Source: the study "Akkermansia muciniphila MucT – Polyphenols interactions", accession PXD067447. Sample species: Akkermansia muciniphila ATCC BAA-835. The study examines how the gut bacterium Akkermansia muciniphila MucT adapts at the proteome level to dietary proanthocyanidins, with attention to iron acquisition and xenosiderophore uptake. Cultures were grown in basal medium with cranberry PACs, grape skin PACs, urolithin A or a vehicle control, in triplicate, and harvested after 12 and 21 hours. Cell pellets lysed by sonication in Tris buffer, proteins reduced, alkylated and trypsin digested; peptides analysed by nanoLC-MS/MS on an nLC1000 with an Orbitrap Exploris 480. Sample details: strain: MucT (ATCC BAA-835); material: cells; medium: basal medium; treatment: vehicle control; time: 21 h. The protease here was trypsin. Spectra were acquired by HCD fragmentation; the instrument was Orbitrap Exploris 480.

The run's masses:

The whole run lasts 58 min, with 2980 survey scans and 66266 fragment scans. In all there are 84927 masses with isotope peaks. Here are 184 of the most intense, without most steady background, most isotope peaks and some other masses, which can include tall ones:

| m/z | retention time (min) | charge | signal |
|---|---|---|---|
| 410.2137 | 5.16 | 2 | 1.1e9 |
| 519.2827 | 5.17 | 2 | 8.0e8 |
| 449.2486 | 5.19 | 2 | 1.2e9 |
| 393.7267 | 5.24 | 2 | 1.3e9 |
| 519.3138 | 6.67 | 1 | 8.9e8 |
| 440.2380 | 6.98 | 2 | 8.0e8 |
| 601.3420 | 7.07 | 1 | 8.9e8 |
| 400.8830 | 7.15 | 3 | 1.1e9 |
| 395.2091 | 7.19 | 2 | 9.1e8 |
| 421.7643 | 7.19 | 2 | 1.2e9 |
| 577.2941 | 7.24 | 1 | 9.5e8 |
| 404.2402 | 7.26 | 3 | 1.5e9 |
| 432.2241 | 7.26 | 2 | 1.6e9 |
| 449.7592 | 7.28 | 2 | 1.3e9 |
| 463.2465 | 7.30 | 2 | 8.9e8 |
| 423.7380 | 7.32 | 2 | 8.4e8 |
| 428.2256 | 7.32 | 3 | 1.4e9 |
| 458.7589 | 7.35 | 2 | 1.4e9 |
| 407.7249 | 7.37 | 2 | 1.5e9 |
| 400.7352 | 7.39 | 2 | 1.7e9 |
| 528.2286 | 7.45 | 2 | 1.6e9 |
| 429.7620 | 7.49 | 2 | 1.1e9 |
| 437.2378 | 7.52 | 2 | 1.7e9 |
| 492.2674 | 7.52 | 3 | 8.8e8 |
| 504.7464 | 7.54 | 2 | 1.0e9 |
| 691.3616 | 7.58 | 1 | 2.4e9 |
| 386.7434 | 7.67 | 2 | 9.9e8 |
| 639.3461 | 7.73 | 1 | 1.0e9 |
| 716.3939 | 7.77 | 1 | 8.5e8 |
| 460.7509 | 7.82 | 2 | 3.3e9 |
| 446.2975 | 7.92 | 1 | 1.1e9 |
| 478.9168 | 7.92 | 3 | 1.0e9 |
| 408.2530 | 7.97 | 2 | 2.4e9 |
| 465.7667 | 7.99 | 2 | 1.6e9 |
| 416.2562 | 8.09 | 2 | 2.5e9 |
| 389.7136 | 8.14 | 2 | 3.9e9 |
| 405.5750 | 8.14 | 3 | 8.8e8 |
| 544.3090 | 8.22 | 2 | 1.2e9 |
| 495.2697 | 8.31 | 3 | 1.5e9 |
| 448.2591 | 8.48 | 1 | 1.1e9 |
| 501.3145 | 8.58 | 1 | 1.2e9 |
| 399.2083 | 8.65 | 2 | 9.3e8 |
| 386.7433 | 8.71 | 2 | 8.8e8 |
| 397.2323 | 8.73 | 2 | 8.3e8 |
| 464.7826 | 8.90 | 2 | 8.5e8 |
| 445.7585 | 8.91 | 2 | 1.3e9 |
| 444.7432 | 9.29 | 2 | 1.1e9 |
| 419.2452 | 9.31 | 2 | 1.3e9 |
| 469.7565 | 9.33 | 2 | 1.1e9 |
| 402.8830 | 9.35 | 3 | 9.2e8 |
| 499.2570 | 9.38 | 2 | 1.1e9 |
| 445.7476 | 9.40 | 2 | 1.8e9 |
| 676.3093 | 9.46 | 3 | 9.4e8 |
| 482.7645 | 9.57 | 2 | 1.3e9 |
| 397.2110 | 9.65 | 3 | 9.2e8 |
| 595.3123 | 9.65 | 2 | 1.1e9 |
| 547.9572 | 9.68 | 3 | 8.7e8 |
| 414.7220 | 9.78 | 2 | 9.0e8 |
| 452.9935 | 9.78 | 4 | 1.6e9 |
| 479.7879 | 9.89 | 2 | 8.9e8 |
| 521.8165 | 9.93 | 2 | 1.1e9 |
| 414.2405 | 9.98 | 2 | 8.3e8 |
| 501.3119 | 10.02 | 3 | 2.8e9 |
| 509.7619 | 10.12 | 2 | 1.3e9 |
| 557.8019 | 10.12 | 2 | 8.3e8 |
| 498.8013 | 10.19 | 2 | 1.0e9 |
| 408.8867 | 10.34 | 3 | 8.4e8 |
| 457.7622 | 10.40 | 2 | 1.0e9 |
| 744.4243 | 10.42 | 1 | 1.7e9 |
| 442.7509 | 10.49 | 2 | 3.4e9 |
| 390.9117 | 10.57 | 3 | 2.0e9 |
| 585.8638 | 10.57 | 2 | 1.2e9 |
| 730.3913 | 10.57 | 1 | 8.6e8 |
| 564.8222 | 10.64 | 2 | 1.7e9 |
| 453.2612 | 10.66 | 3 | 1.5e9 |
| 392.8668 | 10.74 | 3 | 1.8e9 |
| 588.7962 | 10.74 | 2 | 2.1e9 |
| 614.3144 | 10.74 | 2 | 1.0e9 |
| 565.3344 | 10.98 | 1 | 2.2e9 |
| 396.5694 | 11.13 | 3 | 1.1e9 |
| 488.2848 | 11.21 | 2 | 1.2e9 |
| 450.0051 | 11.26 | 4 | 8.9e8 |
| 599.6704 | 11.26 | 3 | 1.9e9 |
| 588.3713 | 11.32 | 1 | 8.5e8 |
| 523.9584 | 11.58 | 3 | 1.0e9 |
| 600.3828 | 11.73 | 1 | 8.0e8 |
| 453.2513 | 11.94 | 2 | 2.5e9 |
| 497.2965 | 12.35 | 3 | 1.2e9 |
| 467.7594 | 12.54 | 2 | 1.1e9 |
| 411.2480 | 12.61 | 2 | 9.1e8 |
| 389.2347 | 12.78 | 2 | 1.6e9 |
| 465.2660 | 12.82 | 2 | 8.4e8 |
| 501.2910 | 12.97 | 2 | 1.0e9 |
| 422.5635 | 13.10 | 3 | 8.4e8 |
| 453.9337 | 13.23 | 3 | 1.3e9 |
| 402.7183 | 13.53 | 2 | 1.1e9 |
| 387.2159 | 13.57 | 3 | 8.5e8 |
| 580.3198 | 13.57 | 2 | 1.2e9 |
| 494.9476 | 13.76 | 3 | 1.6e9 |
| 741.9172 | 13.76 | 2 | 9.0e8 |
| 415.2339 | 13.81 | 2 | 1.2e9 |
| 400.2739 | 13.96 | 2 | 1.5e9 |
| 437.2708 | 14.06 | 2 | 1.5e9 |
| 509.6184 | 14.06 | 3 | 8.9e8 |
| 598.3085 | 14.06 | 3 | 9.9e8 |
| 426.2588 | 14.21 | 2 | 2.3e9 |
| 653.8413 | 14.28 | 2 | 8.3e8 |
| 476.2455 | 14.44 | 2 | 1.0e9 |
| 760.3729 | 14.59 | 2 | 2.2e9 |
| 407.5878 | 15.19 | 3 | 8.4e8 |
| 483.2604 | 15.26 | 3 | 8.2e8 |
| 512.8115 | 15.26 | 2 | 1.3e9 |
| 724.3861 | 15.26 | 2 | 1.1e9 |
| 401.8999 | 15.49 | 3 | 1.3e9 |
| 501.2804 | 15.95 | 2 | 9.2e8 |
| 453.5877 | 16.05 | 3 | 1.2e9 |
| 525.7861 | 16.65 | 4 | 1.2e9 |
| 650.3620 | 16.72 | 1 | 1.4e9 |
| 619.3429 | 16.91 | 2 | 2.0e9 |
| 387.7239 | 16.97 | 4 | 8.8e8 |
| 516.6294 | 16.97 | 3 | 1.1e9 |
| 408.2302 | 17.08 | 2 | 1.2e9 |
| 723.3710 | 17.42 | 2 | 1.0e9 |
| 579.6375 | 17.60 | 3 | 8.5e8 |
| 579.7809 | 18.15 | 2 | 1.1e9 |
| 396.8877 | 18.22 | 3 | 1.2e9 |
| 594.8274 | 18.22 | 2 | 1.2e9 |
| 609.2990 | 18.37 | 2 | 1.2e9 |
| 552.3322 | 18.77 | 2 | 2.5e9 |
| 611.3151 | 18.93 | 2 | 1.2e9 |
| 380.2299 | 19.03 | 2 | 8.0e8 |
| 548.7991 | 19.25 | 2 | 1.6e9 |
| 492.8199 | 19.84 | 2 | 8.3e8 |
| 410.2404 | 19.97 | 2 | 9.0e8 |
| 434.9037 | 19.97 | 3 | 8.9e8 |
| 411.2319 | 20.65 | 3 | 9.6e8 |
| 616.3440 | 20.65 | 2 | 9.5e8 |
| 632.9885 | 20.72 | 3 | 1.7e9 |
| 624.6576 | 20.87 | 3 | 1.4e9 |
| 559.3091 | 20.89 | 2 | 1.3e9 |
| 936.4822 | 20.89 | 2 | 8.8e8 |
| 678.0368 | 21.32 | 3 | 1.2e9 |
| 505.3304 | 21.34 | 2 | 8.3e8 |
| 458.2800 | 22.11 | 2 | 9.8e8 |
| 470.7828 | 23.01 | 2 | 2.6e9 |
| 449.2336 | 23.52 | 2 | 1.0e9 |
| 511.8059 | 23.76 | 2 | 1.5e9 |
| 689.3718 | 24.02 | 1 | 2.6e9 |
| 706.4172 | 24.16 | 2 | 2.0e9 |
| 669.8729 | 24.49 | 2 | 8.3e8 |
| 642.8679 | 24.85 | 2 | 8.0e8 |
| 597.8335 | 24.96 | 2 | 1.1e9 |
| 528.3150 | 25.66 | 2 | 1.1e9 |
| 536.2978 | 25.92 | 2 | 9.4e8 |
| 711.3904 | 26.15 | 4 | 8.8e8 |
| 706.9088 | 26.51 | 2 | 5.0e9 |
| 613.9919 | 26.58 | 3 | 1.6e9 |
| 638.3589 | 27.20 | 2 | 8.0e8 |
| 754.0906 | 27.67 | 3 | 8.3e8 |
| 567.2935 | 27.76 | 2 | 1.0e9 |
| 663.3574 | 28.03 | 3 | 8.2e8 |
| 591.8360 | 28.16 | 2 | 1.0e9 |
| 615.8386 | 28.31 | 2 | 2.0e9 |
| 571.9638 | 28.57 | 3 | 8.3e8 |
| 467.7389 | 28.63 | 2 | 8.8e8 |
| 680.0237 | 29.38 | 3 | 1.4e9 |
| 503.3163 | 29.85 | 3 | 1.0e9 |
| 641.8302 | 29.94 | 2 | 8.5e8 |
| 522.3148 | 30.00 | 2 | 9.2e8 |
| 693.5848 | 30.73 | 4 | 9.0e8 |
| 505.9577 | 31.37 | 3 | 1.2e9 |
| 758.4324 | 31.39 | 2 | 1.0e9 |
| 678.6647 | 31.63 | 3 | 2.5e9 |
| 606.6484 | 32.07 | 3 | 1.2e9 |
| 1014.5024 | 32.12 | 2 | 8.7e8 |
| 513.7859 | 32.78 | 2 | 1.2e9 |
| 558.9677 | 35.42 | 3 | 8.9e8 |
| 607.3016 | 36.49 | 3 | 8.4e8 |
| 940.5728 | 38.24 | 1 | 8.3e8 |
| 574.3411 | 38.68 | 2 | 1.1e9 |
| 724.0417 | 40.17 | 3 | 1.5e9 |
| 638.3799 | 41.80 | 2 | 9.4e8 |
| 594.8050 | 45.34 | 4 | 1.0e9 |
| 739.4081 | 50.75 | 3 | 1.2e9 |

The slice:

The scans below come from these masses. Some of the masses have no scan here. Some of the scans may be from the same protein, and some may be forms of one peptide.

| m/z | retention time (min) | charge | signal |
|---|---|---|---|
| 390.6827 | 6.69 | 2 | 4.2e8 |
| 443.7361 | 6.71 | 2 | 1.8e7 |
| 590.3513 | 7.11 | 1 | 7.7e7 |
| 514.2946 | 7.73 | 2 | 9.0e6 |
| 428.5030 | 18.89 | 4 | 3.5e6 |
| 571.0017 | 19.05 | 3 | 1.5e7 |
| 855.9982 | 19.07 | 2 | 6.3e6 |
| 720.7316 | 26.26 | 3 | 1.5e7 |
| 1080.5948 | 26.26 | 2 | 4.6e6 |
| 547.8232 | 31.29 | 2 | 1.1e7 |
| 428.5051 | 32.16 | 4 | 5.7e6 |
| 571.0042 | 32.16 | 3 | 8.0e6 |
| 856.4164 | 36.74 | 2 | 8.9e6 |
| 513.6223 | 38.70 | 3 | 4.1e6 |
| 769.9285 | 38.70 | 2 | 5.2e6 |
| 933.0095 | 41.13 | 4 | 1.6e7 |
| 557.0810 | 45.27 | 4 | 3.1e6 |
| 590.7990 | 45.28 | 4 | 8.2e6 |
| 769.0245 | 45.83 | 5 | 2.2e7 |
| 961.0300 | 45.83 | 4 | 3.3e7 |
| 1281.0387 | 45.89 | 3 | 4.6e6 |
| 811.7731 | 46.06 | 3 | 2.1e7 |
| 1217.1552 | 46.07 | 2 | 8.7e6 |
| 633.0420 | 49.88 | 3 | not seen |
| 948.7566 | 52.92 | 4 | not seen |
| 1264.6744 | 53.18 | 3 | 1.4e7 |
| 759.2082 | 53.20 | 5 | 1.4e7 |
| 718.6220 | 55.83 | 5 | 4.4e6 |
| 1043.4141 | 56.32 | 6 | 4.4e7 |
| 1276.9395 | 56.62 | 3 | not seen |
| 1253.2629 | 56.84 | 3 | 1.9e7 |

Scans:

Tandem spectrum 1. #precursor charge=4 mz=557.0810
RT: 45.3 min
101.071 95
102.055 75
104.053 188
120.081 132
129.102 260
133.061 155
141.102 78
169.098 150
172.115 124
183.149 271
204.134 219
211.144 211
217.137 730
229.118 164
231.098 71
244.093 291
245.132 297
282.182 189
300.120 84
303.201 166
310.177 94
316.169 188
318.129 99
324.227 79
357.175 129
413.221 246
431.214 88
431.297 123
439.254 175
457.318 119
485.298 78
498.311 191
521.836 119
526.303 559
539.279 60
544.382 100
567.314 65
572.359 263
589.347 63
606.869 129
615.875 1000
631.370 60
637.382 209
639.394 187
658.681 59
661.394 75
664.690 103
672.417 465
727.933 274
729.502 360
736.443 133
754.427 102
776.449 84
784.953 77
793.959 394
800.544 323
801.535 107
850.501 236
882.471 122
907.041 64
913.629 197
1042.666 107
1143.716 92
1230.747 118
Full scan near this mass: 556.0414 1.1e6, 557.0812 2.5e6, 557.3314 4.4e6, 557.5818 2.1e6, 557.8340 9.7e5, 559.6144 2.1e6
Peak labels: 204.134 -> y_2; 303.201 -> y_3; 431.297 -> y_4; 544.382 -> y_5; 729.502 -> y_7; 800.544 -> y_8; 913.629 -> y_9; 457.318 -> y_9 2+; 1042.666 -> y_10; 521.836 -> y_10 2+; 1143.716 -> y_11; 572.359 -> y_11 2+; 1230.747 -> y_12; 615.875 -> y_12 2+; 672.417 -> y_13 2+; 736.443 -> y_14 2+; 793.959 -> y_15 2+; 850.501 -> y_16 2+; 907.041 -> y_17 2+; 637.382 -> y_18 3+; 245.132 -> b_2; 316.169 -> b_3; 413.221 -> b_4; 526.303 -> b_5; 639.394 -> b_6; 754.427 -> b_7; 882.471 -> b_8; 129.102 -> y_1-H2O; 606.869 -> y_12-H2O 2+; 727.933 -> y_14-NH3 2+; 784.953 -> y_15-H2O 2+; 217.137 -> a_2; 498.311 -> a_5; 141.102 -> AP-CO internal; 169.098 -> AP internal; 183.149 -> PI-CO internal; 211.144 -> PI internal; 229.118 -> ID internal; 231.098 -> TE internal; 244.093 -> DQ internal; 282.182 -> IAP internal; 300.120 -> STE-H2O internal; 318.129 -> STE internal; 324.227 -> PII internal; 357.175 -> IDQ internal; 431.214 -> LSTE internal; 439.254 -> PIID internal; 567.314 -> PIIDQ internal; 101.071 -> imm Q; 102.055 -> imm E; 104.053 -> imm M
Best hit: MIAPIIDQLSTELAGKIKVGK, 0.99
Source protein: Thioredoxin (Amuc_0691, B2UPZ3)

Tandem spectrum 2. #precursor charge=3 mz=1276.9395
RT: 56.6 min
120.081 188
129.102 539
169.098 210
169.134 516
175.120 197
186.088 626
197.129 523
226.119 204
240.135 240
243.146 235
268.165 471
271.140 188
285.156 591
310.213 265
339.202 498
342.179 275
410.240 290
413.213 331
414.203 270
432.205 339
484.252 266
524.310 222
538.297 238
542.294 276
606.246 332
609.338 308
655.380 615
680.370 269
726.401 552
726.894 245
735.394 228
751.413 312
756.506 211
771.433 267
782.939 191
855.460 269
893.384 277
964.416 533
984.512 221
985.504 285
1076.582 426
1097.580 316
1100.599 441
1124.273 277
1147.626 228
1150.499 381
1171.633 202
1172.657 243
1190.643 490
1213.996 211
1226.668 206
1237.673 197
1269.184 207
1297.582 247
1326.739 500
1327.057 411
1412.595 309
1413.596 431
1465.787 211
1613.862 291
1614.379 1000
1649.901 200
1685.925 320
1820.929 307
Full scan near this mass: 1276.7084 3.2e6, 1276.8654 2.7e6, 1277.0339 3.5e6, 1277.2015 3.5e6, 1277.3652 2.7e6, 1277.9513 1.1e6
Peak labels: 175.120 -> y_1; 432.205 -> y_4; 606.246 -> y_5; 893.384 -> y_7; 964.416 -> y_8; 1150.499 -> y_9; 1412.595 -> y_11; 186.088 -> b_2; 285.156 -> b_3; 120.081 -> imm F; 1413.596 -> y_11 13C
Best hit: ANVFSEANFEDEVLKSDIPVLVDFWATWC(pam)GPCR, 0.40 / none of these, 0.60
Source protein: Thioredoxin (Amuc_0691, B2UPZ3), if the peptide is right

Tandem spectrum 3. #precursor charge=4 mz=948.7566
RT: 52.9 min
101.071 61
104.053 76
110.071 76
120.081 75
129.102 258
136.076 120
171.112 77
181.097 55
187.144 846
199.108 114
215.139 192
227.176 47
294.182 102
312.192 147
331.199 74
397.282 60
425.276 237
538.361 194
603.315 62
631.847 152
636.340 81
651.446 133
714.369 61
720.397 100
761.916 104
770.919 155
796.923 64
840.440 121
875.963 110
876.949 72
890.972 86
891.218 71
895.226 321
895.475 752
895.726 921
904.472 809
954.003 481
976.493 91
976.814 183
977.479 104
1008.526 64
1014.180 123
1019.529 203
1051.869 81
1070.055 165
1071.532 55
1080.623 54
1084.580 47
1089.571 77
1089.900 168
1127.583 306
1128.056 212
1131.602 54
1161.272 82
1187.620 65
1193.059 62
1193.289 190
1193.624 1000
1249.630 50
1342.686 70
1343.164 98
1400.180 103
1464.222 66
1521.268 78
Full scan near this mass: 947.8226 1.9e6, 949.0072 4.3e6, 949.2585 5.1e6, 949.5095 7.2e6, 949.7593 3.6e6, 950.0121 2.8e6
Peak labels: 631.847 -> y_10 2+; 796.923 -> y_13 2+; 840.440 -> y_14 2+; 875.963 -> y_15 2+; 904.472 -> y_16 2+; 603.315 -> y_16 3+; 954.003 -> y_17 2+; 636.340 -> y_17 3+; 1019.529 -> y_18 2+; 1070.055 -> y_19 2+; 1249.630 -> y_22 2+; 1400.180 -> y_25 2+; 1464.222 -> y_26 2+; 976.493 -> y_26 3+; 1014.180 -> y_27 3+; 1051.869 -> y_28 3+; 1089.571 -> y_29 3+; 1193.289 -> y_32 3+; 895.226 -> y_32 4+; 215.139 -> b_2; 312.192 -> b_3; 895.475 -> y_16-H2O 2+; 294.182 -> b_3-H2O; 187.144 -> a_2; 171.112 -> PT-CO internal; 181.097 -> PT-H2O internal; 199.108 -> PT internal; 227.176 -> LL internal; 425.276 -> IPTL internal; 538.361 -> PTLLI internal; 651.446 -> PTLLII internal; 101.071 -> imm Q; 104.053 -> imm M; 120.081 -> imm F; 1089.900 -> y_29 3+ 13C
Best hit: TIPTLLIIKDGEIMDTMVGASSKDAIMQRLRPFM, 0.98
Source protein: Thioredoxin (Amuc_0691, B2UPZ3)

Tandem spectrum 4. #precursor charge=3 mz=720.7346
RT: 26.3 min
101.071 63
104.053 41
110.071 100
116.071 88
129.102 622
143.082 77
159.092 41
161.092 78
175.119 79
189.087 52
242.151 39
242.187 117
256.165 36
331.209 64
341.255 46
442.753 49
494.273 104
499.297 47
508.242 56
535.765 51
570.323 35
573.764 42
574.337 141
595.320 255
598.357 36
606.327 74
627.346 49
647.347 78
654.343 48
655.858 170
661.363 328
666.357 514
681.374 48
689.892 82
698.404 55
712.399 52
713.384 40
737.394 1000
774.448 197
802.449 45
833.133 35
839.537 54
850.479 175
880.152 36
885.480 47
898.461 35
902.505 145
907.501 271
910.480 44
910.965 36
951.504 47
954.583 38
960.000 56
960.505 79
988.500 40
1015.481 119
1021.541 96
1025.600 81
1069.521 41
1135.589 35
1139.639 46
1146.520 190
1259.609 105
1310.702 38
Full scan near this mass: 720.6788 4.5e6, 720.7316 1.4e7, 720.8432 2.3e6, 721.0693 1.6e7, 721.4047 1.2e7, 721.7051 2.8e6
Peak labels: 175.119 -> y_1; 331.209 -> y_3; 494.273 -> y_4; 595.320 -> y_5; 666.357 -> y_6; 737.394 -> y_7; 850.479 -> y_8; 907.501 -> y_9; 1021.541 -> y_10; 1135.589 -> y_11; 960.000 -> y_19 2+; 242.187 -> b_2; 341.255 -> b_3; 839.537 -> b_8; 1025.600 -> b_10; 1139.639 -> b_11; 570.323 -> b_11 2+; 627.346 -> b_12 2+; 1310.702 -> b_13; 655.858 -> b_13 2+; 712.399 -> b_14 2+; 647.347 -> b_13-NH3 2+; 143.082 -> AA internal; 242.151 -> GLA internal; 256.165 -> LAA internal; 960.505 -> y_19 2+ 13C
Best hit: IKVGKVDVDANNGLAATYGVR, 0.98
Source protein: Thioredoxin (Amuc_0691, B2UPZ3)
Further peaks fit a co-eluting peptide: ASQQLRSEDMIQISGTVAAR, 3+, precursor 721.04. Ions: 661.363 -> y_7; 774.448 -> y_8; 902.505 -> y_9; 1015.481 -> b_9; 1146.520 -> b_10; 1259.609 -> b_11

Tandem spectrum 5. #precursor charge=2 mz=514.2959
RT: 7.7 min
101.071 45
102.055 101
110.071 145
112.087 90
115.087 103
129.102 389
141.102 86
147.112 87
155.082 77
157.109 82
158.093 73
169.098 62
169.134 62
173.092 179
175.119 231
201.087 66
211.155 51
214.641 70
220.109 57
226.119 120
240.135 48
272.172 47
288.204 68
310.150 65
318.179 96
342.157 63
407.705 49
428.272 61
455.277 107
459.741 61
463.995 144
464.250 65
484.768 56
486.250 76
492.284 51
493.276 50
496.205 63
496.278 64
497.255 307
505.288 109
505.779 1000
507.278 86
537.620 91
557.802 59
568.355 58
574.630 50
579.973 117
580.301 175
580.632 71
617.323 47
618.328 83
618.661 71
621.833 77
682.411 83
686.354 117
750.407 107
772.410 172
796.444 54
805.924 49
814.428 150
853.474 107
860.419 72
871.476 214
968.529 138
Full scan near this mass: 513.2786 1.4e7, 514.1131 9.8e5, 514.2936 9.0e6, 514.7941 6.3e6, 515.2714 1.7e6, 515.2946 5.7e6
Peak labels: 175.119 -> y_1; 772.410 -> y_7; 871.476 -> y_8; 455.277 -> b_4; 568.355 -> b_5; 682.411 -> b_6; 796.444 -> b_7; 853.474 -> b_8; 157.109 -> y_1-H2O; 158.093 -> y_1-NH3; 505.288 -> parent-H2O 2+; 505.779 -> parent-NH3 2+; 101.071 -> imm Q; 112.087 -> imm R-NH3
Best hit: RVAQLNNGR, 0.90
Source protein: DNA-directed RNA polymerase, omega subunit (Amuc_1577, B2ULL0)

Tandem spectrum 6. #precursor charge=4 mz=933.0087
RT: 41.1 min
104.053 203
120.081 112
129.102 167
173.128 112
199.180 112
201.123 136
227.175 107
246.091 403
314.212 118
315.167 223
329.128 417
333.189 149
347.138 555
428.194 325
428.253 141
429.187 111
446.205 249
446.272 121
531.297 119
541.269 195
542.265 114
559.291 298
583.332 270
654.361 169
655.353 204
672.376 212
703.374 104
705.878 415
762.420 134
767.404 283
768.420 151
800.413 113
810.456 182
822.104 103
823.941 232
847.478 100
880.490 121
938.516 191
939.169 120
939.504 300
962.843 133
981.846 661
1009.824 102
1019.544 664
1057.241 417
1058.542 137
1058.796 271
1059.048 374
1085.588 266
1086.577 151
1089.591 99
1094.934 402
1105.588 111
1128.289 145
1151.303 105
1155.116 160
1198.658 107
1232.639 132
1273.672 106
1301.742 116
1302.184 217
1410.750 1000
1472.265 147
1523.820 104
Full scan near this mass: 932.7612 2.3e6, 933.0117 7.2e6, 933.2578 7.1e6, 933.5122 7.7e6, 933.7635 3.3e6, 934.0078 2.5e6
Peak labels: none made
Best hit: no reliable match

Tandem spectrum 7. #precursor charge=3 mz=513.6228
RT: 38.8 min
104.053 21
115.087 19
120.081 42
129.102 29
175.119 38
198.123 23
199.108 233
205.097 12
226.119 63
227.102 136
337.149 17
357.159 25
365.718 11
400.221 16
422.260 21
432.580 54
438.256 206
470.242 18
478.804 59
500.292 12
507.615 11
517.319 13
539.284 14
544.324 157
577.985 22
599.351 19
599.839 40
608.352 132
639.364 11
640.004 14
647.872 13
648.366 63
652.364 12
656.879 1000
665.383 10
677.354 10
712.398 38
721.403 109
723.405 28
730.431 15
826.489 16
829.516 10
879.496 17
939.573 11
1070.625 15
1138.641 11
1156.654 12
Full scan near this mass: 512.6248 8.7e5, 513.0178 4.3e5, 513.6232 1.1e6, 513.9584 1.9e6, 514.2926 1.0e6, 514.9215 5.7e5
Peak labels: 175.119 -> y_1; 517.319 -> y_4; 730.431 -> y_6; 365.718 -> y_6 2+; 422.260 -> y_7 2+; 478.804 -> y_8 2+; 544.324 -> y_9 2+; 608.352 -> y_10 2+; 656.879 -> y_11 2+; 438.256 -> y_11 3+; 721.403 -> y_12 2+; 227.102 -> b_2; 500.292 -> y_4-NH3; 826.489 -> y_7-NH3; 939.573 -> y_8-NH3; 599.839 -> y_10-NH3 2+; 647.872 -> y_11-H2O 2+; 648.366 -> y_11-NH3 2+; 712.398 -> y_12-H2O 2+; 199.108 -> a_2; 507.615 -> parent-H2O 3+; 198.123 -> PQ-CO internal; 226.119 -> PQ internal; 357.159 -> PQM internal; 400.221 -> NVVS internal; 470.242 -> PQML internal; 104.053 -> imm M
Best hit: PEPQMLINVVSRR, 0.99
Source protein: DNA-directed RNA polymerase, omega subunit (Amuc_1577, B2ULL0)

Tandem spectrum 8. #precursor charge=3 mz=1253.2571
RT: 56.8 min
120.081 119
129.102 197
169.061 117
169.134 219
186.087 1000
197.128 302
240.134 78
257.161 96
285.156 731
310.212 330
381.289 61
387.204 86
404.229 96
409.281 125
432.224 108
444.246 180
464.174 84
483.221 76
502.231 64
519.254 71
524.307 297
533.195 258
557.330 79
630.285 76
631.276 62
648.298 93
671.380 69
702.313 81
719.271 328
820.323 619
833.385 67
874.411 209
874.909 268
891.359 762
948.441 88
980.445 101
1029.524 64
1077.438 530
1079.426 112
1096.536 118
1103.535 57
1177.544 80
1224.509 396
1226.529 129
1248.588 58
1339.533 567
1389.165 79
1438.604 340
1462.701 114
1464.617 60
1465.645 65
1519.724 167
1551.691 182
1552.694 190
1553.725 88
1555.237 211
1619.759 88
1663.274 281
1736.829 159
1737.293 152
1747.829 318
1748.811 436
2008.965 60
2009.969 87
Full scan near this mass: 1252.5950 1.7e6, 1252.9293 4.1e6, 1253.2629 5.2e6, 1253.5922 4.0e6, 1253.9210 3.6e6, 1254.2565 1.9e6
Peak labels: 1226.529 -> y_10; 1553.725 -> y_13; 1737.293 -> y_30 2+; 186.087 -> b_2; 285.156 -> b_3; 432.224 -> b_4; 519.254 -> b_5; 648.298 -> b_6; 833.385 -> b_8; 980.445 -> b_9; 1224.509 -> b_11; 948.441 -> b_17 2+; 2008.965 -> b_18; 169.061 -> b_2-NH3; 502.231 -> b_5-NH3; 630.285 -> b_6-H2O; 631.276 -> b_6-NH3; 702.313 -> b_7-NH3; 257.161 -> a_3; 404.229 -> a_4; 310.212 -> IPV internal; 409.281 -> PVLV internal; 444.246 -> LKSD internal; 524.307 -> PVLVD internal; 671.380 -> PVLVDF internal; 120.081 -> imm F; 2009.969 -> b_18 13C
Best hit: ANVFSEANFEDEVLKSDIPVLVDFWATWCGPCR, 0.90
Source protein: Thioredoxin (Amuc_0691, B2UPZ3)

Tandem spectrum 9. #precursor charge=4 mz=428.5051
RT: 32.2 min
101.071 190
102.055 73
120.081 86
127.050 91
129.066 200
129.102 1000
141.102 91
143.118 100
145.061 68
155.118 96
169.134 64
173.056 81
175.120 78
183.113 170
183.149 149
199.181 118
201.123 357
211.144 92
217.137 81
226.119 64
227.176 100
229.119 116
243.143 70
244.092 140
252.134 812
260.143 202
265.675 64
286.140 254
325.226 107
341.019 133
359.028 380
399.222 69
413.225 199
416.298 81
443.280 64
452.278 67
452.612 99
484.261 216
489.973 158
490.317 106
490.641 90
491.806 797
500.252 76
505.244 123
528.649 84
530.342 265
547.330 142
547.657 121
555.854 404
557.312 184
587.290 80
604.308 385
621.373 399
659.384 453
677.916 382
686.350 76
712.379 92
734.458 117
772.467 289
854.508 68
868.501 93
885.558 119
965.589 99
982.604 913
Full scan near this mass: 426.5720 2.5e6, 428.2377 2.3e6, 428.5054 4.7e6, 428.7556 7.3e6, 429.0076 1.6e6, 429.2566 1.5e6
Peak labels: 416.298 -> y_3; 530.342 -> y_4; 265.675 -> y_4 2+; 659.384 -> y_5; 772.467 -> y_6; 885.558 -> y_7; 443.280 -> y_7 2+; 982.604 -> y_8; 491.806 -> y_8 2+; 555.854 -> y_9 2+; 621.373 -> y_10 2+; 677.916 -> y_11 2+; 452.278 -> y_11 3+; 734.458 -> y_12 2+; 489.973 -> y_12 3+; 129.066 -> b_2; 244.092 -> b_3; 129.102 -> y_1-H2O; 101.071 -> a_2; 145.061 -> GD-CO internal; 173.056 -> GD internal; 183.149 -> PL-CO internal; 199.181 -> LL-CO internal; 201.123 -> DL-CO internal; 211.144 -> PL internal; 227.176 -> LL internal; 229.119 -> DL internal; 260.143 -> MK internal; 286.140 -> GDL internal; 399.222 -> GDLL internal; 102.055 -> imm E; 452.612 -> y_11 3+ 13C
Best hit: AGDLLMKPLLENLRK, 0.99
Source protein: ROK family protein (Amuc_1094, B2UR35)

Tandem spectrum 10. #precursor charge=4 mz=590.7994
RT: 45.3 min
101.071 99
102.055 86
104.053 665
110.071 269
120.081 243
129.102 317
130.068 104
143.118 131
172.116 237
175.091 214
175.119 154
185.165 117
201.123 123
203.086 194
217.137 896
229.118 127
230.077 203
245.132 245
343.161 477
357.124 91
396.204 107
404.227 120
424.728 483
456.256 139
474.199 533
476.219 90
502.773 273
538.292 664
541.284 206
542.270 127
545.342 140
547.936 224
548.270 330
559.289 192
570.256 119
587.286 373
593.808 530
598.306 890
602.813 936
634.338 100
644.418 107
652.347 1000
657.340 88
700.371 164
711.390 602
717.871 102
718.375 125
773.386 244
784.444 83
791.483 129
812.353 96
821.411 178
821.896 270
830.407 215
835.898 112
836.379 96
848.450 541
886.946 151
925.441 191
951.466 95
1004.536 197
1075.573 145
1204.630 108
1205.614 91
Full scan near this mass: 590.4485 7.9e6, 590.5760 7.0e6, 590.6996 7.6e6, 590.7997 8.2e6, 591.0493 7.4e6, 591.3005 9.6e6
Peak labels: none made
Best hit: unidentified

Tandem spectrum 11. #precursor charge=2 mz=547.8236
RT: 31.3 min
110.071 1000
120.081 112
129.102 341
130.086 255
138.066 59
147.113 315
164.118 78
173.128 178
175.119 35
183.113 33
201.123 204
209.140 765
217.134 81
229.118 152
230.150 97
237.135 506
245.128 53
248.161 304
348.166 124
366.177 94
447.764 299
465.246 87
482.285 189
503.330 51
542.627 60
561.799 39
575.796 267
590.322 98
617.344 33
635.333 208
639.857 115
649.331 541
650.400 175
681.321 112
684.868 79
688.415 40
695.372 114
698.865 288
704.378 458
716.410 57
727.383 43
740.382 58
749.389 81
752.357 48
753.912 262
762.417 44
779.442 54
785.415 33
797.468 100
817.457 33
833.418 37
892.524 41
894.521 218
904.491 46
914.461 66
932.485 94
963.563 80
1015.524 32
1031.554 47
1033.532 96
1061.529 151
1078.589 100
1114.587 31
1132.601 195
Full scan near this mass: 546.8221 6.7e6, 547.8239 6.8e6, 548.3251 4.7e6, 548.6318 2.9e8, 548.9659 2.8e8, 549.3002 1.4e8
Peak labels: 175.119 -> y_1; 503.330 -> y_4; 650.400 -> y_5; 797.468 -> y_6; 894.521 -> y_7; 447.764 -> y_7 2+; 201.123 -> b_2; 183.113 -> b_2-H2O; 173.128 -> a_2; 120.081 -> imm F
Best hit: SIPFFSKLR, 0.90
Source protein: Polyprenyl synthetase (Amuc_1597, B2ULN0)
Further peaks fit a co-eluting peptide: HVEVTDAIREFVTK, 3+, precursor 548.63. Ions: 147.113 -> y_1; 237.135 -> b_2; 248.161 -> y_2; 366.177 -> b_3; 465.246 -> b_4; 681.321 -> b_6; 752.357 -> b_7; 779.442 -> y_6; 892.524 -> y_7; 963.563 -> y_8; 1078.589 -> y_9

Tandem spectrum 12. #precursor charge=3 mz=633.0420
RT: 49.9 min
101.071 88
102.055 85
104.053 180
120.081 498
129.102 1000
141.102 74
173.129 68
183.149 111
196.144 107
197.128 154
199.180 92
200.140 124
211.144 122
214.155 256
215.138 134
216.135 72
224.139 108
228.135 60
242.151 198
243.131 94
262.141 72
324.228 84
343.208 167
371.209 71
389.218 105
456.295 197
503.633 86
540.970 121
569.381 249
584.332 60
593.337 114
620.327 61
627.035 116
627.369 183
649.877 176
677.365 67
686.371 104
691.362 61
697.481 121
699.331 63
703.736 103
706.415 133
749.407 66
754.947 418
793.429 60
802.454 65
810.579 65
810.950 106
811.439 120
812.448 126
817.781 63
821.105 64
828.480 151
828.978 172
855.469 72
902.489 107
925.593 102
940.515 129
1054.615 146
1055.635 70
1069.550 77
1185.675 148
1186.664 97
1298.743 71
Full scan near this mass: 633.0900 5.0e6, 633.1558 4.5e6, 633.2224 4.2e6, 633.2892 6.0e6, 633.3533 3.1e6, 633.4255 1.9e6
Peak labels: 343.208 -> y_3; 456.295 -> y_4; 569.381 -> y_5; 697.481 -> y_6; 925.593 -> y_8; 1054.615 -> y_9; 1185.675 -> y_10; 593.337 -> y_10 2+; 1298.743 -> y_11; 649.877 -> y_11 2+; 706.415 -> y_12 2+; 754.947 -> y_13 2+; 503.633 -> y_13 3+; 828.480 -> y_14 2+; 242.151 -> b_2; 389.218 -> b_3; 584.332 -> y_10-H2O 2+; 224.139 -> b_2-H2O; 371.209 -> b_3-H2O; 1069.550 -> b_9-H2O; 101.071 -> a_1; 214.155 -> a_2; 627.035 -> parent-H2O 3+; 627.369 -> parent-NH3 3+; 183.149 -> PL-CO internal; 211.144 -> PL internal; 324.228 -> PLL internal; 102.055 -> imm E; 104.053 -> imm M; 120.081 -> imm F; 828.978 -> y_14 2+ 13C
Best hit: QLFPLLMEDLKILPAR, 0.99
Source protein: ROK family protein (Amuc_1094, B2UR35)

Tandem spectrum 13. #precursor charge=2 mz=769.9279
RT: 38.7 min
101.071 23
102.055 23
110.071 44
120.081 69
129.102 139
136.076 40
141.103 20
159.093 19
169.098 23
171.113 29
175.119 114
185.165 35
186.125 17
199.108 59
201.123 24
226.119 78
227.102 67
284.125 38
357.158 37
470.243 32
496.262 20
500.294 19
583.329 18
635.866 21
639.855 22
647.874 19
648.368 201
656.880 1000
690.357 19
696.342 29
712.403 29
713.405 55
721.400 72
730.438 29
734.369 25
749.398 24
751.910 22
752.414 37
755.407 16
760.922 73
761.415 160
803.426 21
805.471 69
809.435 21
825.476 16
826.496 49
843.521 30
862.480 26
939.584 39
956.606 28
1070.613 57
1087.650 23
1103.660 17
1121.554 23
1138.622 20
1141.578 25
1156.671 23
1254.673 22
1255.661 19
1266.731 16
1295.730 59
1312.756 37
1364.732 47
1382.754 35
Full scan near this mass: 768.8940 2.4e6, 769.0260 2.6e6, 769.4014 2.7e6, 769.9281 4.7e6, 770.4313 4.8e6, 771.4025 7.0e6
Same neutral mass as scan 7, in a different charge state and at about the same time. Recurring here: that scan's b_2, y_1, y_6, y_11 2+ and y_12 2+.
Peak labels: 175.119 -> y_1; 730.438 -> y_6; 843.521 -> y_7; 956.606 -> y_8; 1087.650 -> y_9; 1312.756 -> y_11; 656.880 -> y_11 2+; 721.400 -> y_12 2+; 227.102 -> b_2; 696.342 -> b_6; 809.435 -> b_7; 1364.732 -> b_12; 500.294 -> y_4-NH3; 713.405 -> y_6-NH3; 826.496 -> y_7-NH3; 939.584 -> y_8-NH3; 1070.613 -> y_9-NH3; 1295.730 -> y_11-NH3; 647.874 -> y_11-H2O 2+; 648.368 -> y_11-NH3 2+; 712.403 -> y_12-H2O 2+; 199.108 -> a_2; 760.922 -> parent-H2O 2+; 761.415 -> parent-NH3 2+; 226.119 -> PQ internal; 357.158 -> PQM internal; 470.243 -> PQML internal; 583.329 -> PQMLI internal; 101.071 -> imm Q; 102.055 -> imm E
Best hit: PEPQMLINVVSRR, 0.99
Source protein: DNA-directed RNA polymerase, omega subunit (Amuc_1577, B2ULL0)

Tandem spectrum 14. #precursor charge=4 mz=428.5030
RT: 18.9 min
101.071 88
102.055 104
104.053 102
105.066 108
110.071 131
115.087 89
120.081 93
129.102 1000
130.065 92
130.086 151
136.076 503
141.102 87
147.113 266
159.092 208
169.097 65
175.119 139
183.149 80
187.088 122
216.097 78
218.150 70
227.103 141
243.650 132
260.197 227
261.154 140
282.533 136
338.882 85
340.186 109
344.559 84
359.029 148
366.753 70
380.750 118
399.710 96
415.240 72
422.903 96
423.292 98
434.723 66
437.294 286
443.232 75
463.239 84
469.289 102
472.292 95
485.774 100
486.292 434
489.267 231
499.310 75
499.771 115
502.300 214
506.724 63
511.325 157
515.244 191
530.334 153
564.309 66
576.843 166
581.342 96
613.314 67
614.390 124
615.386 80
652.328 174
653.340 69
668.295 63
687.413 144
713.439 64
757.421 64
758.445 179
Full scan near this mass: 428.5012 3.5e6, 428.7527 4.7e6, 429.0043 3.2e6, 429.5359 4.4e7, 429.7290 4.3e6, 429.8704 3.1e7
Peak labels: 147.113 -> y_1; 260.197 -> y_2; 486.292 -> y_4; 243.650 -> y_4 2+; 614.390 -> y_5; 499.310 -> y_12 3+; 216.097 -> b_2; 443.232 -> b_7 2+; 499.771 -> b_8 2+; 129.102 -> y_1-H2O; 130.086 -> y_1-NH3; 469.289 -> y_8-NH3 2+; 463.239 -> b_4-H2O; 434.723 -> b_7-NH3 2+; 340.186 -> PEL internal; 101.071 -> imm Q; 102.055 -> imm E; 110.071 -> imm H; 136.076 -> imm Y
Best hit: SQKHYLQLVKPELK, 0.99
Source protein: Polyprenyl synthetase (Amuc_1597, B2ULN0)

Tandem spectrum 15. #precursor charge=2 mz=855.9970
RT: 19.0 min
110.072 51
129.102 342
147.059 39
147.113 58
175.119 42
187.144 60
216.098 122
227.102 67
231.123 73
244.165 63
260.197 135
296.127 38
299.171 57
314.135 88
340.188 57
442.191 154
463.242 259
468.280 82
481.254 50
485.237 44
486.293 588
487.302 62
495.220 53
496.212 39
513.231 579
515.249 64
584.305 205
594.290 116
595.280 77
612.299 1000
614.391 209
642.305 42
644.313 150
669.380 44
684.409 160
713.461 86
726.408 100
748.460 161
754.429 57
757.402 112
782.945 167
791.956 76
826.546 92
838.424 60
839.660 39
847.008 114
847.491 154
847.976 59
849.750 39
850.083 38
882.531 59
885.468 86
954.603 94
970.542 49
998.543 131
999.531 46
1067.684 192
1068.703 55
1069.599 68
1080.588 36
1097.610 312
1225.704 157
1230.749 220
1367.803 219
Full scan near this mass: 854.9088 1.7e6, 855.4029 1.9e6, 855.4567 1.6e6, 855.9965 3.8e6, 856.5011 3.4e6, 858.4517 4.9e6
Same neutral mass as scan 14, in a different charge state and at about the same time. The peaks in common include scan 14's b_2, y_1, y_2, y_4 and y_5.
Peak labels: 147.113 -> y_1; 260.197 -> y_2; 486.293 -> y_4; 614.391 -> y_5; 713.461 -> y_6; 826.546 -> y_7; 954.603 -> y_8; 1067.684 -> y_9; 1230.749 -> y_10; 1367.803 -> y_11; 684.409 -> y_11 2+; 748.460 -> y_12 2+; 216.098 -> b_2; 481.254 -> b_4; 644.313 -> b_5; 757.402 -> b_6; 885.468 -> b_7; 998.543 -> b_8; 1097.610 -> b_9; 1225.704 -> b_10; 726.408 -> b_12 2+; 782.945 -> b_13 2+; 129.102 -> y_1-H2O; 468.280 -> y_4-H2O; 463.242 -> b_4-H2O; 1080.588 -> b_9-NH3; 847.008 -> parent-H2O 2+; 847.491 -> parent-NH3 2+; 227.102 -> PE internal; 340.188 -> PEL internal; 110.072 -> imm H
Best hit: SQKHYLQLVKPELK, 0.99
Source protein: Polyprenyl synthetase (Amuc_1597, B2ULN0)

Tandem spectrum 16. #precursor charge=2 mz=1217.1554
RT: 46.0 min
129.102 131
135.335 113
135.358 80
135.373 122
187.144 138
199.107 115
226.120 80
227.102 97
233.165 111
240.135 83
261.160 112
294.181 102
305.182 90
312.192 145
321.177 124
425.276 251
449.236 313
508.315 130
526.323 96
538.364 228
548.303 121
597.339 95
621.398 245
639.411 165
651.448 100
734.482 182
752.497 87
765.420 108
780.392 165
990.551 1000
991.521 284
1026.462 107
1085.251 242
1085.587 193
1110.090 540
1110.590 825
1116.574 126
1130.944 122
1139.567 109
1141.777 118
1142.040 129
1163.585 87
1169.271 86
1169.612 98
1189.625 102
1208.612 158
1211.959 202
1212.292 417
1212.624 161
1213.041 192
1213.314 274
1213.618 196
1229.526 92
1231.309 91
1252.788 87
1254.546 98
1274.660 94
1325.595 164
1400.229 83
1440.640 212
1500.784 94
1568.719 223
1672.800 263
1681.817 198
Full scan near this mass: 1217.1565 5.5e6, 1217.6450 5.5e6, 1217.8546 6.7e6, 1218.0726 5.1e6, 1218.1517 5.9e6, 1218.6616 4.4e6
Peak labels: 321.177 -> y_3; 449.236 -> y_5; 548.303 -> y_6; 780.392 -> y_8; 1026.462 -> y_10; 1325.595 -> y_13; 1440.640 -> y_14; 1568.719 -> y_15; 1681.817 -> y_16; 1110.090 -> y_21 2+; 312.192 -> b_3; 526.323 -> b_5; 639.411 -> b_6; 752.497 -> b_7; 129.102 -> y_1-H2O; 294.181 -> b_3-H2O; 508.315 -> b_5-H2O; 621.398 -> b_6-H2O; 734.482 -> b_7-H2O; 187.144 -> a_2; 425.276 -> IPTL internal; 538.364 -> PTLLI internal; 651.448 -> PTLLII internal; 1110.590 -> y_21 2+ 13C
Best hit: TIPTLLIIKDGEIMDTMVGASSK, 0.98
Source protein: Thioredoxin (Amuc_0691, B2UPZ3)

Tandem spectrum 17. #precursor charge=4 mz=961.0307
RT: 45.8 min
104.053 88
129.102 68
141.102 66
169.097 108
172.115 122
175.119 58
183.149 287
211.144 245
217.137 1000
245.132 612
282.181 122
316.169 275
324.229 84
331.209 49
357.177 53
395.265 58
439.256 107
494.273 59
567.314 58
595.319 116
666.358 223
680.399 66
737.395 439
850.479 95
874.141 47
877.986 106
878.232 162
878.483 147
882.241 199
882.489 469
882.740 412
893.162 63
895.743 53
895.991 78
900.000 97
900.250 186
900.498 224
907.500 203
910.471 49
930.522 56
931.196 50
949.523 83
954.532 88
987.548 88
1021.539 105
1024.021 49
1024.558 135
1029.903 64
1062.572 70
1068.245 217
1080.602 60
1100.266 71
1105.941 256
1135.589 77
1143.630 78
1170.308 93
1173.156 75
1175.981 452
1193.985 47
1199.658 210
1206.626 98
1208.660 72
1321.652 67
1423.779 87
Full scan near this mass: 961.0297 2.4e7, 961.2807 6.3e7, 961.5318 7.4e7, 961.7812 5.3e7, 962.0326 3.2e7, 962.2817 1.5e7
Relative to scan 1, the neutral mass is about 1615.80 Da heavier. Recurring here: scan 1's b_2 and b_3. Moved by the same mass, divided by the ion's charge: that scan's y_12 2+ to 1423.779 (y_28 2+ here), y_18 3+ to 1175.981 (y_34 3+ here).
Peak labels: 175.119 -> y_1; 331.209 -> y_3; 494.273 -> y_4; 595.319 -> y_5; 666.358 -> y_6; 737.395 -> y_7; 850.479 -> y_8; 907.500 -> y_9; 1021.539 -> y_10; 1135.589 -> y_11; 1206.626 -> y_12; 1321.652 -> y_13; 910.471 -> y_18 2+; 1080.602 -> y_21 2+; 1173.156 -> y_23 2+; 1208.660 -> y_24 2+; 1423.779 -> y_28 2+; 949.523 -> y_28 3+; 1029.903 -> y_30 3+; 1068.245 -> y_31 3+; 1105.941 -> y_32 3+; 1143.630 -> y_33 3+; 1175.981 -> y_34 3+; 882.241 -> y_34 4+; 1199.658 -> y_35 3+; 900.000 -> y_35 4+; 245.132 -> b_2; 316.169 -> b_3; 217.137 -> a_2; 141.102 -> AP-CO internal; 169.097 -> AP internal; 183.149 -> PI-CO internal; 211.144 -> PI internal; 282.181 -> IAP internal; 324.229 -> PII internal; 357.177 -> IDQ internal; 395.265 -> IAPI internal; 439.256 -> PIID internal; 567.314 -> PIIDQ internal; 680.399 -> PIIDQL internal; 104.053 -> imm M; 882.489 -> y_34 4+ 13C; 882.740 -> y_34 4+ 13C2; 900.250 -> y_35 4+ 13C; 900.498 -> y_35 4+ 13C2
Best hit: MIAPIIDQLSTELAGKIKVGKVDVDANNGLAATYGVR, 0.99
Source protein: Thioredoxin (Amuc_0691, B2UPZ3)

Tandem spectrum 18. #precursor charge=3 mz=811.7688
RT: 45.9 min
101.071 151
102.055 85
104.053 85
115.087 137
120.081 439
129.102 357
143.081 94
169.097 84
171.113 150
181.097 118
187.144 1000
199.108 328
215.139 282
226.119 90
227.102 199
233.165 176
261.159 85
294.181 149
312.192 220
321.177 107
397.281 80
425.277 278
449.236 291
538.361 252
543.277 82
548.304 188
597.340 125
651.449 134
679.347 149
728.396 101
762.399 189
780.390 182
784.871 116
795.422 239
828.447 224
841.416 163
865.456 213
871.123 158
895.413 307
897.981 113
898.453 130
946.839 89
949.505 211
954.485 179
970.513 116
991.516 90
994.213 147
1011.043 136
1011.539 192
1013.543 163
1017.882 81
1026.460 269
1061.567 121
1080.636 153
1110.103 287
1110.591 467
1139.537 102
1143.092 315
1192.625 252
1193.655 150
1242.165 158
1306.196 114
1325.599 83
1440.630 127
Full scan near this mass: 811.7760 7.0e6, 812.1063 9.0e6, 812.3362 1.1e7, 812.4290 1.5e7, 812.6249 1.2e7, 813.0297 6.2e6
The same neutral mass as scan 16, in a different charge state and at about the same time. Shared peaks include that scan's y_3, y_5, y_6, y_8, y_10, y_13, y_14 and y_21 2+.
Peak labels: 321.177 -> y_3; 449.236 -> y_5; 548.304 -> y_6; 679.347 -> y_7; 780.390 -> y_8; 895.413 -> y_9; 1026.460 -> y_10; 1139.537 -> y_11; 1325.599 -> y_13; 1440.630 -> y_14; 784.871 -> y_15 2+; 841.416 -> y_16 2+; 954.485 -> y_18 2+; 1011.043 -> y_19 2+; 1061.567 -> y_20 2+; 1110.103 -> y_21 2+; 215.139 -> b_2; 312.192 -> b_3; 129.102 -> y_1-H2O; 294.181 -> b_3-H2O; 187.144 -> a_2; 425.277 -> IPTL internal; 538.361 -> PTLLI internal; 651.449 -> PTLLII internal; 102.055 -> imm E; 104.053 -> imm M; 1011.539 -> y_19 2+ 13C
Best hit: TIPTLLIIKDGEIMDTMVGASSK, 0.99
Source protein: Thioredoxin (Amuc_0691, B2UPZ3)

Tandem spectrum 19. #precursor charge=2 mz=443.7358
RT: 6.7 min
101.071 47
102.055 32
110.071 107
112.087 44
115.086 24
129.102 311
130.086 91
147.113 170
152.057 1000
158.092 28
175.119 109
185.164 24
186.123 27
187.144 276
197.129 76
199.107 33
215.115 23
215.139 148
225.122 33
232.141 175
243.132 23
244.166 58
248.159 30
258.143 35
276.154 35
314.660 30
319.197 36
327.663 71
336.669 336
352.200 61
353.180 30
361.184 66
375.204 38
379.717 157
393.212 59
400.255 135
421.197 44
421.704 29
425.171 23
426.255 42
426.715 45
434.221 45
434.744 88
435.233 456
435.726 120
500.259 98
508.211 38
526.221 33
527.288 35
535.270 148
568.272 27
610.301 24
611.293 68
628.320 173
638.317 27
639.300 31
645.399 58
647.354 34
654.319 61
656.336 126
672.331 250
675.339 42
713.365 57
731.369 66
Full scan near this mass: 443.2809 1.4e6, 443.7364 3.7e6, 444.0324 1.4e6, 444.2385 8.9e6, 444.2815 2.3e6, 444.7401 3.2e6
Peak labels: 147.113 -> y_1; 248.159 -> y_2; 319.197 -> y_3; 434.221 -> y_4; 535.270 -> y_5; 672.331 -> y_6; 336.669 -> y_6 2+; 393.212 -> y_7 2+; 215.139 -> b_2; 352.200 -> b_3; 568.272 -> b_5; 129.102 -> y_1-H2O; 130.086 -> y_1-NH3; 654.319 -> y_6-H2O; 327.663 -> y_6-H2O 2+; 197.129 -> b_2-H2O; 435.233 -> b_4-H2O; 187.144 -> a_2; 110.071 -> imm H
Best hit: TLHTDATK, 0.99
Source protein: Polyprenyl synthetase (Amuc_1597, B2ULN0)

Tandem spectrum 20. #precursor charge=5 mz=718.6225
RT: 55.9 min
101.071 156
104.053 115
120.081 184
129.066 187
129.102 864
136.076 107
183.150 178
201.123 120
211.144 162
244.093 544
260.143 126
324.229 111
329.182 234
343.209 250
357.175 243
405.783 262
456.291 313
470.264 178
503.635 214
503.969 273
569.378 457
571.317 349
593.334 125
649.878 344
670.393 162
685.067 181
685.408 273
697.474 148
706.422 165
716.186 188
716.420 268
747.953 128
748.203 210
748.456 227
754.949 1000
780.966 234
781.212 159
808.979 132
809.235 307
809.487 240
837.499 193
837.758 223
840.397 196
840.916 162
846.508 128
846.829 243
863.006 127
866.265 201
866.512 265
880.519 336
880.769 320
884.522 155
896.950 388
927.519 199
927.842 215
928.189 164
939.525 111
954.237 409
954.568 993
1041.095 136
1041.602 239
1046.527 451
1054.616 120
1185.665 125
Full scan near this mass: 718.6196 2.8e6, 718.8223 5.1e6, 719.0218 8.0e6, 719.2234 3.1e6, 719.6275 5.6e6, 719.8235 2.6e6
Relative to scan 12, the neutral mass is about 1691.97 Da heavier. The peaks in common include that scan's y_6, y_9, y_10, y_10 2+, y_11 2+, y_12 2+, y_13 2+ and y_13 3+.
Peak labels: 343.209 -> y_3; 456.291 -> y_4; 569.378 -> y_5; 697.474 -> y_6; 405.783 -> y_7 2+; 1054.616 -> y_9; 1185.665 -> y_10; 593.334 -> y_10 2+; 649.878 -> y_11 2+; 706.422 -> y_12 2+; 754.949 -> y_13 2+; 503.635 -> y_13 3+; 846.508 -> y_21 3+; 954.237 -> y_24 3+; 129.066 -> b_2; 244.093 -> b_3; 357.175 -> b_4; 470.264 -> b_5; 939.525 -> b_9; 1041.095 -> b_18 2+; 101.071 -> a_2; 329.182 -> a_4; 324.229 -> PLL internal; 104.053 -> imm M; 120.081 -> imm F; 503.969 -> y_13 3+ 13C; 954.568 -> y_24 3+ 13C; 1041.602 -> b_18 2+ 13C
Best hit: AGDLLMKPLLENLRKQLFPLLMEDLKILPAR, 0.99
Source protein: ROK family protein (Amuc_1094, B2UR35)

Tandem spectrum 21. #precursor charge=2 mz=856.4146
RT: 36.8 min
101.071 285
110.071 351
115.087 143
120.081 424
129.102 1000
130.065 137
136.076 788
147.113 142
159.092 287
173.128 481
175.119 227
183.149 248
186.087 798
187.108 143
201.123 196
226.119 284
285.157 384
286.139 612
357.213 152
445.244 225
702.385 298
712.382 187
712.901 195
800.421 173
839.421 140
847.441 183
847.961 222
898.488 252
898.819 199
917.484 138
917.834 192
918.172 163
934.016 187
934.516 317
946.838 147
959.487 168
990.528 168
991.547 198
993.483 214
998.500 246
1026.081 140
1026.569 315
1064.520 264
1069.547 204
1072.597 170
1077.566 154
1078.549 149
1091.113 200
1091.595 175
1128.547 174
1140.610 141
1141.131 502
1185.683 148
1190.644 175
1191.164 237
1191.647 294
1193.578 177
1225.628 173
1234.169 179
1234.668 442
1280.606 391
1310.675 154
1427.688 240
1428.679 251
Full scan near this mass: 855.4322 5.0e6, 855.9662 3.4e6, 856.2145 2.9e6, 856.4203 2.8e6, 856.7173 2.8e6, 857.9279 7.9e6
Peak labels: 147.113 -> y_1; 993.483 -> y_8; 1064.520 -> y_9; 1193.578 -> y_10; 1280.606 -> y_11; 1427.688 -> y_12; 186.087 -> b_2; 285.157 -> b_3; 129.102 -> y_1-H2O; 120.081 -> imm F
Best hit: ANVFSEANFEDEVLK, 0.99
Source protein: Thioredoxin (Amuc_0691, B2UPZ3)

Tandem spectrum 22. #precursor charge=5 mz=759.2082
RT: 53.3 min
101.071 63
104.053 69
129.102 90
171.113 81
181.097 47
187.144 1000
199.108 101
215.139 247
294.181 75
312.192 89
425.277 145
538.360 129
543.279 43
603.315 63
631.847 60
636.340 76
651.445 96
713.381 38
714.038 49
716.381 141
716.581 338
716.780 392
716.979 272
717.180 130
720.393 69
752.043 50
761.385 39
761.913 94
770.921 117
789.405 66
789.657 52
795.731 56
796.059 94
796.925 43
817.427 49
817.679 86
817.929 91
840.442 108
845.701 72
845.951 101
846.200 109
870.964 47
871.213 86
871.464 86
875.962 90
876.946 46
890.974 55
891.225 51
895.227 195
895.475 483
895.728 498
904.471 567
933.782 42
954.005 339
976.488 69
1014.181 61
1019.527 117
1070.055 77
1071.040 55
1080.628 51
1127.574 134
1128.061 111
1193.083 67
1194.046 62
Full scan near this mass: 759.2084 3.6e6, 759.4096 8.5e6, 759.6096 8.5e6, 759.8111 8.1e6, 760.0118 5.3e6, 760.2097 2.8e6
Same neutral mass as scan 3, in a different charge state and at about the same time. The peaks in common include that scan's y_16 2+, y_16 3+, y_17 2+, y_17 3+, y_18 2+, y_19 2+, y_26 3+ and y_27 3+.
Peak labels: 631.847 -> y_10 2+; 796.925 -> y_13 2+; 840.442 -> y_14 2+; 875.962 -> y_15 2+; 904.471 -> y_16 2+; 603.315 -> y_16 3+; 954.005 -> y_17 2+; 636.340 -> y_17 3+; 1019.527 -> y_18 2+; 1070.055 -> y_19 2+; 1127.574 -> y_20 2+; 752.043 -> y_20 3+; 1193.083 -> y_21 2+; 795.731 -> y_21 3+; 933.782 -> y_25 3+; 976.488 -> y_26 3+; 1014.181 -> y_27 3+; 716.381 -> y_32 5+; 215.139 -> b_2; 312.192 -> b_3; 895.475 -> y_16-H2O 2+; 294.181 -> b_3-H2O; 187.144 -> a_2; 171.113 -> PT-CO internal; 181.097 -> PT-H2O internal; 199.108 -> PT internal; 425.277 -> IPTL internal; 538.360 -> PTLLI internal; 651.445 -> PTLLII internal; 101.071 -> imm Q; 104.053 -> imm M; 716.581 -> y_32 5+ 13C; 716.780 -> y_32 5+ 13C2; 716.979 -> y_32 5+ 13C3; 796.059 -> y_21 3+ 13C
Best hit: TIPTLLIIKDGEIMDTMVGASSKDAIMQRLRPFM, 0.90
Source protein: Thioredoxin (Amuc_0691, B2UPZ3)

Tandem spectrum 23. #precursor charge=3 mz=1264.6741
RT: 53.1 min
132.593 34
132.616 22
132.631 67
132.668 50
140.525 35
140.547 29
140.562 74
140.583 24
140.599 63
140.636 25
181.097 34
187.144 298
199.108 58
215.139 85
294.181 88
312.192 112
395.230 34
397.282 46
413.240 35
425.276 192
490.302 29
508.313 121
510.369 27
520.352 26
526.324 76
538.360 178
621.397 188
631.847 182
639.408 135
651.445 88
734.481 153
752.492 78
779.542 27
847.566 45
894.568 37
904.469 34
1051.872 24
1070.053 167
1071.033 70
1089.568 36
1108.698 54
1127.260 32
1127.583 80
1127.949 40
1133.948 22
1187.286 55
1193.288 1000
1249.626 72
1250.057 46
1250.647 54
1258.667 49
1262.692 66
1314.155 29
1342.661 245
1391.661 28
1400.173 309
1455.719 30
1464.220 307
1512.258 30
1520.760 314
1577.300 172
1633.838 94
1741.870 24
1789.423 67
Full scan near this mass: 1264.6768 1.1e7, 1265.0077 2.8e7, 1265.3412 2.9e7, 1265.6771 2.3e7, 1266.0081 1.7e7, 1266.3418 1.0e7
The same neutral mass as scan 3, at another charge and at about the same time. Recurring here: that scan's b_3, y_10 2+, y_16 2+, y_19 2+, y_22 2+, y_25 2+, y_26 2+ and y_32 3+.
Peak labels: 1262.692 -> y_10; 631.847 -> y_10 2+; 904.469 -> y_16 2+; 1070.053 -> y_19 2+; 1249.626 -> y_22 2+; 1314.155 -> y_23 2+; 1342.661 -> y_24 2+; 1400.173 -> y_25 2+; 1464.220 -> y_26 2+; 1520.760 -> y_27 2+; 1577.300 -> y_28 2+; 1633.838 -> y_29 2+; 1789.423 -> y_32 2+; 1193.288 -> y_32 3+; 215.139 -> b_2; 312.192 -> b_3; 413.240 -> b_4; 526.324 -> b_5; 639.408 -> b_6; 752.492 -> b_7; 1108.698 -> b_10; 1391.661 -> y_25-NH3 2+; 1512.258 -> y_27-NH3 2+; 294.181 -> b_3-H2O; 395.230 -> b_4-H2O; 508.313 -> b_5-H2O; 621.397 -> b_6-H2O; 734.481 -> b_7-H2O; 847.566 -> b_8-H2O; 187.144 -> a_2; 1258.667 -> parent-H2O 3+; 181.097 -> PT-H2O internal; 199.108 -> PT internal; 425.276 -> IPTL internal; 538.360 -> PTLLI internal; 651.445 -> PTLLII internal
Best hit: TIPTLLIIKDGEIMDTMVGASSKDAIMQRLRPFM, 0.90
Source protein: Thioredoxin (Amuc_0691, B2UPZ3)

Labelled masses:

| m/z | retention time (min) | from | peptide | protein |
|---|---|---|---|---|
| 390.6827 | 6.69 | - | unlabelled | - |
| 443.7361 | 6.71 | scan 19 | TLHTDATK | Polyprenyl synthetase (B2ULN0) |
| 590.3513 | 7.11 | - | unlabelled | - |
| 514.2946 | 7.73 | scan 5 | RVAQLNNGR | DNA-directed RNA polymerase, omega subunit (B2ULL0) |
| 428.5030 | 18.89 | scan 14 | SQKHYLQLVKPELK | Polyprenyl synthetase (B2ULN0) |
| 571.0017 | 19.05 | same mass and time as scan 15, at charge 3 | SQKHYLQLVKPELK | Polyprenyl synthetase (B2ULN0) |
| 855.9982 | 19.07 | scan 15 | SQKHYLQLVKPELK | Polyprenyl synthetase (B2ULN0) |
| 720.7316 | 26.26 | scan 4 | IKVGKVDVDANNGLAATYGVR | Thioredoxin (B2UPZ3) |
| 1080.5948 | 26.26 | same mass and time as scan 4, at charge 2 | IKVGKVDVDANNGLAATYGVR | Thioredoxin (B2UPZ3) |
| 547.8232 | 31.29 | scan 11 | SIPFFSKLR | Polyprenyl synthetase (B2ULN0) |
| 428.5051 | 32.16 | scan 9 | AGDLLMKPLLENLRK | ROK family protein (B2UR35) |
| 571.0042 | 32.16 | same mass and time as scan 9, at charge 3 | AGDLLMKPLLENLRK | ROK family protein (B2UR35) |
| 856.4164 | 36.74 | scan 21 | ANVFSEANFEDEVLK | Thioredoxin (B2UPZ3) |
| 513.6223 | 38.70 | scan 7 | PEPQMLINVVSRR | DNA-directed RNA polymerase, omega subunit (B2ULL0) |
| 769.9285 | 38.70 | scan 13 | PEPQMLINVVSRR | DNA-directed RNA polymerase, omega subunit (B2ULL0) |
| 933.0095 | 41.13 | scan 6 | unlabelled | - |
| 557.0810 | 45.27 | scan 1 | MIAPIIDQLSTELAGKIKVGK | Thioredoxin (B2UPZ3) |
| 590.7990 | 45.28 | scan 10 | unlabelled | - |
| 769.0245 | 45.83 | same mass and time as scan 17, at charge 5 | MIAPIIDQLSTELAGKIKVGKVDVDANNGLAATYGVR | Thioredoxin (B2UPZ3) |
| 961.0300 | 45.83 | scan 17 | MIAPIIDQLSTELAGKIKVGKVDVDANNGLAATYGVR | Thioredoxin (B2UPZ3) |
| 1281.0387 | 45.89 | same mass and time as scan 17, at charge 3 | MIAPIIDQLSTELAGKIKVGKVDVDANNGLAATYGVR | Thioredoxin (B2UPZ3) |
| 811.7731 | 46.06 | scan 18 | TIPTLLIIKDGEIMDTMVGASSK | Thioredoxin (B2UPZ3) |
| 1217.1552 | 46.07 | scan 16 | TIPTLLIIKDGEIMDTMVGASSK | Thioredoxin (B2UPZ3) |
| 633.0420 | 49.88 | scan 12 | QLFPLLMEDLKILPAR | ROK family protein (B2UR35) |
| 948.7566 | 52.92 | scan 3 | TIPTLLIIKDGEIMDTMVGASSKDAIMQRLRPFM | Thioredoxin (B2UPZ3) |
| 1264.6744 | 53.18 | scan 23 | TIPTLLIIKDGEIMDTMVGASSKDAIMQRLRPFM | Thioredoxin (B2UPZ3) |
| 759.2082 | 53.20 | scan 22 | TIPTLLIIKDGEIMDTMVGASSKDAIMQRLRPFM | Thioredoxin (B2UPZ3) |
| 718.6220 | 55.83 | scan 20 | AGDLLMKPLLENLRKQLFPLLMEDLKILPAR | ROK family protein (B2UR35) |
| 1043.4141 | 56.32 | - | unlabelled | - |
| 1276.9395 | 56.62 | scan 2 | ANVFSEANFEDEVLKSDIPVLVDFWATWC(pam)GPCR (only a guess) | Thioredoxin (B2UPZ3), if the peptide is right |
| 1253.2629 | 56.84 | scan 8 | ANVFSEANFEDEVLKSDIPVLVDFWATWCGPCR | Thioredoxin (B2UPZ3) |

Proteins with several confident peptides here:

- Scans 1, 3, 4, 8, 16, 17, 18, 21, 22 and 23: 7 peptides of Thioredoxin (Amuc_0691, B2UPZ3). These scans cover residues 2-105 of its 105 residues. Scan 2 may belong here too.
- Scans 5, 7 and 13: 2 peptides of DNA-directed RNA polymerase, omega subunit (Amuc_1577, B2ULL0). These scans cover residues 14-34 of its 73 residues.
- Scans 9, 12 and 20: 3 peptides of ROK family protein (Amuc_1094, B2UR35). These scans cover residues 265-295 of its 332 residues.
- Scans 11, 14, 15 and 19: 3 peptides of Polyprenyl synthetase (Amuc_1597, B2ULN0). These scans cover residues 2-24 and 235-242 of its 336 residues.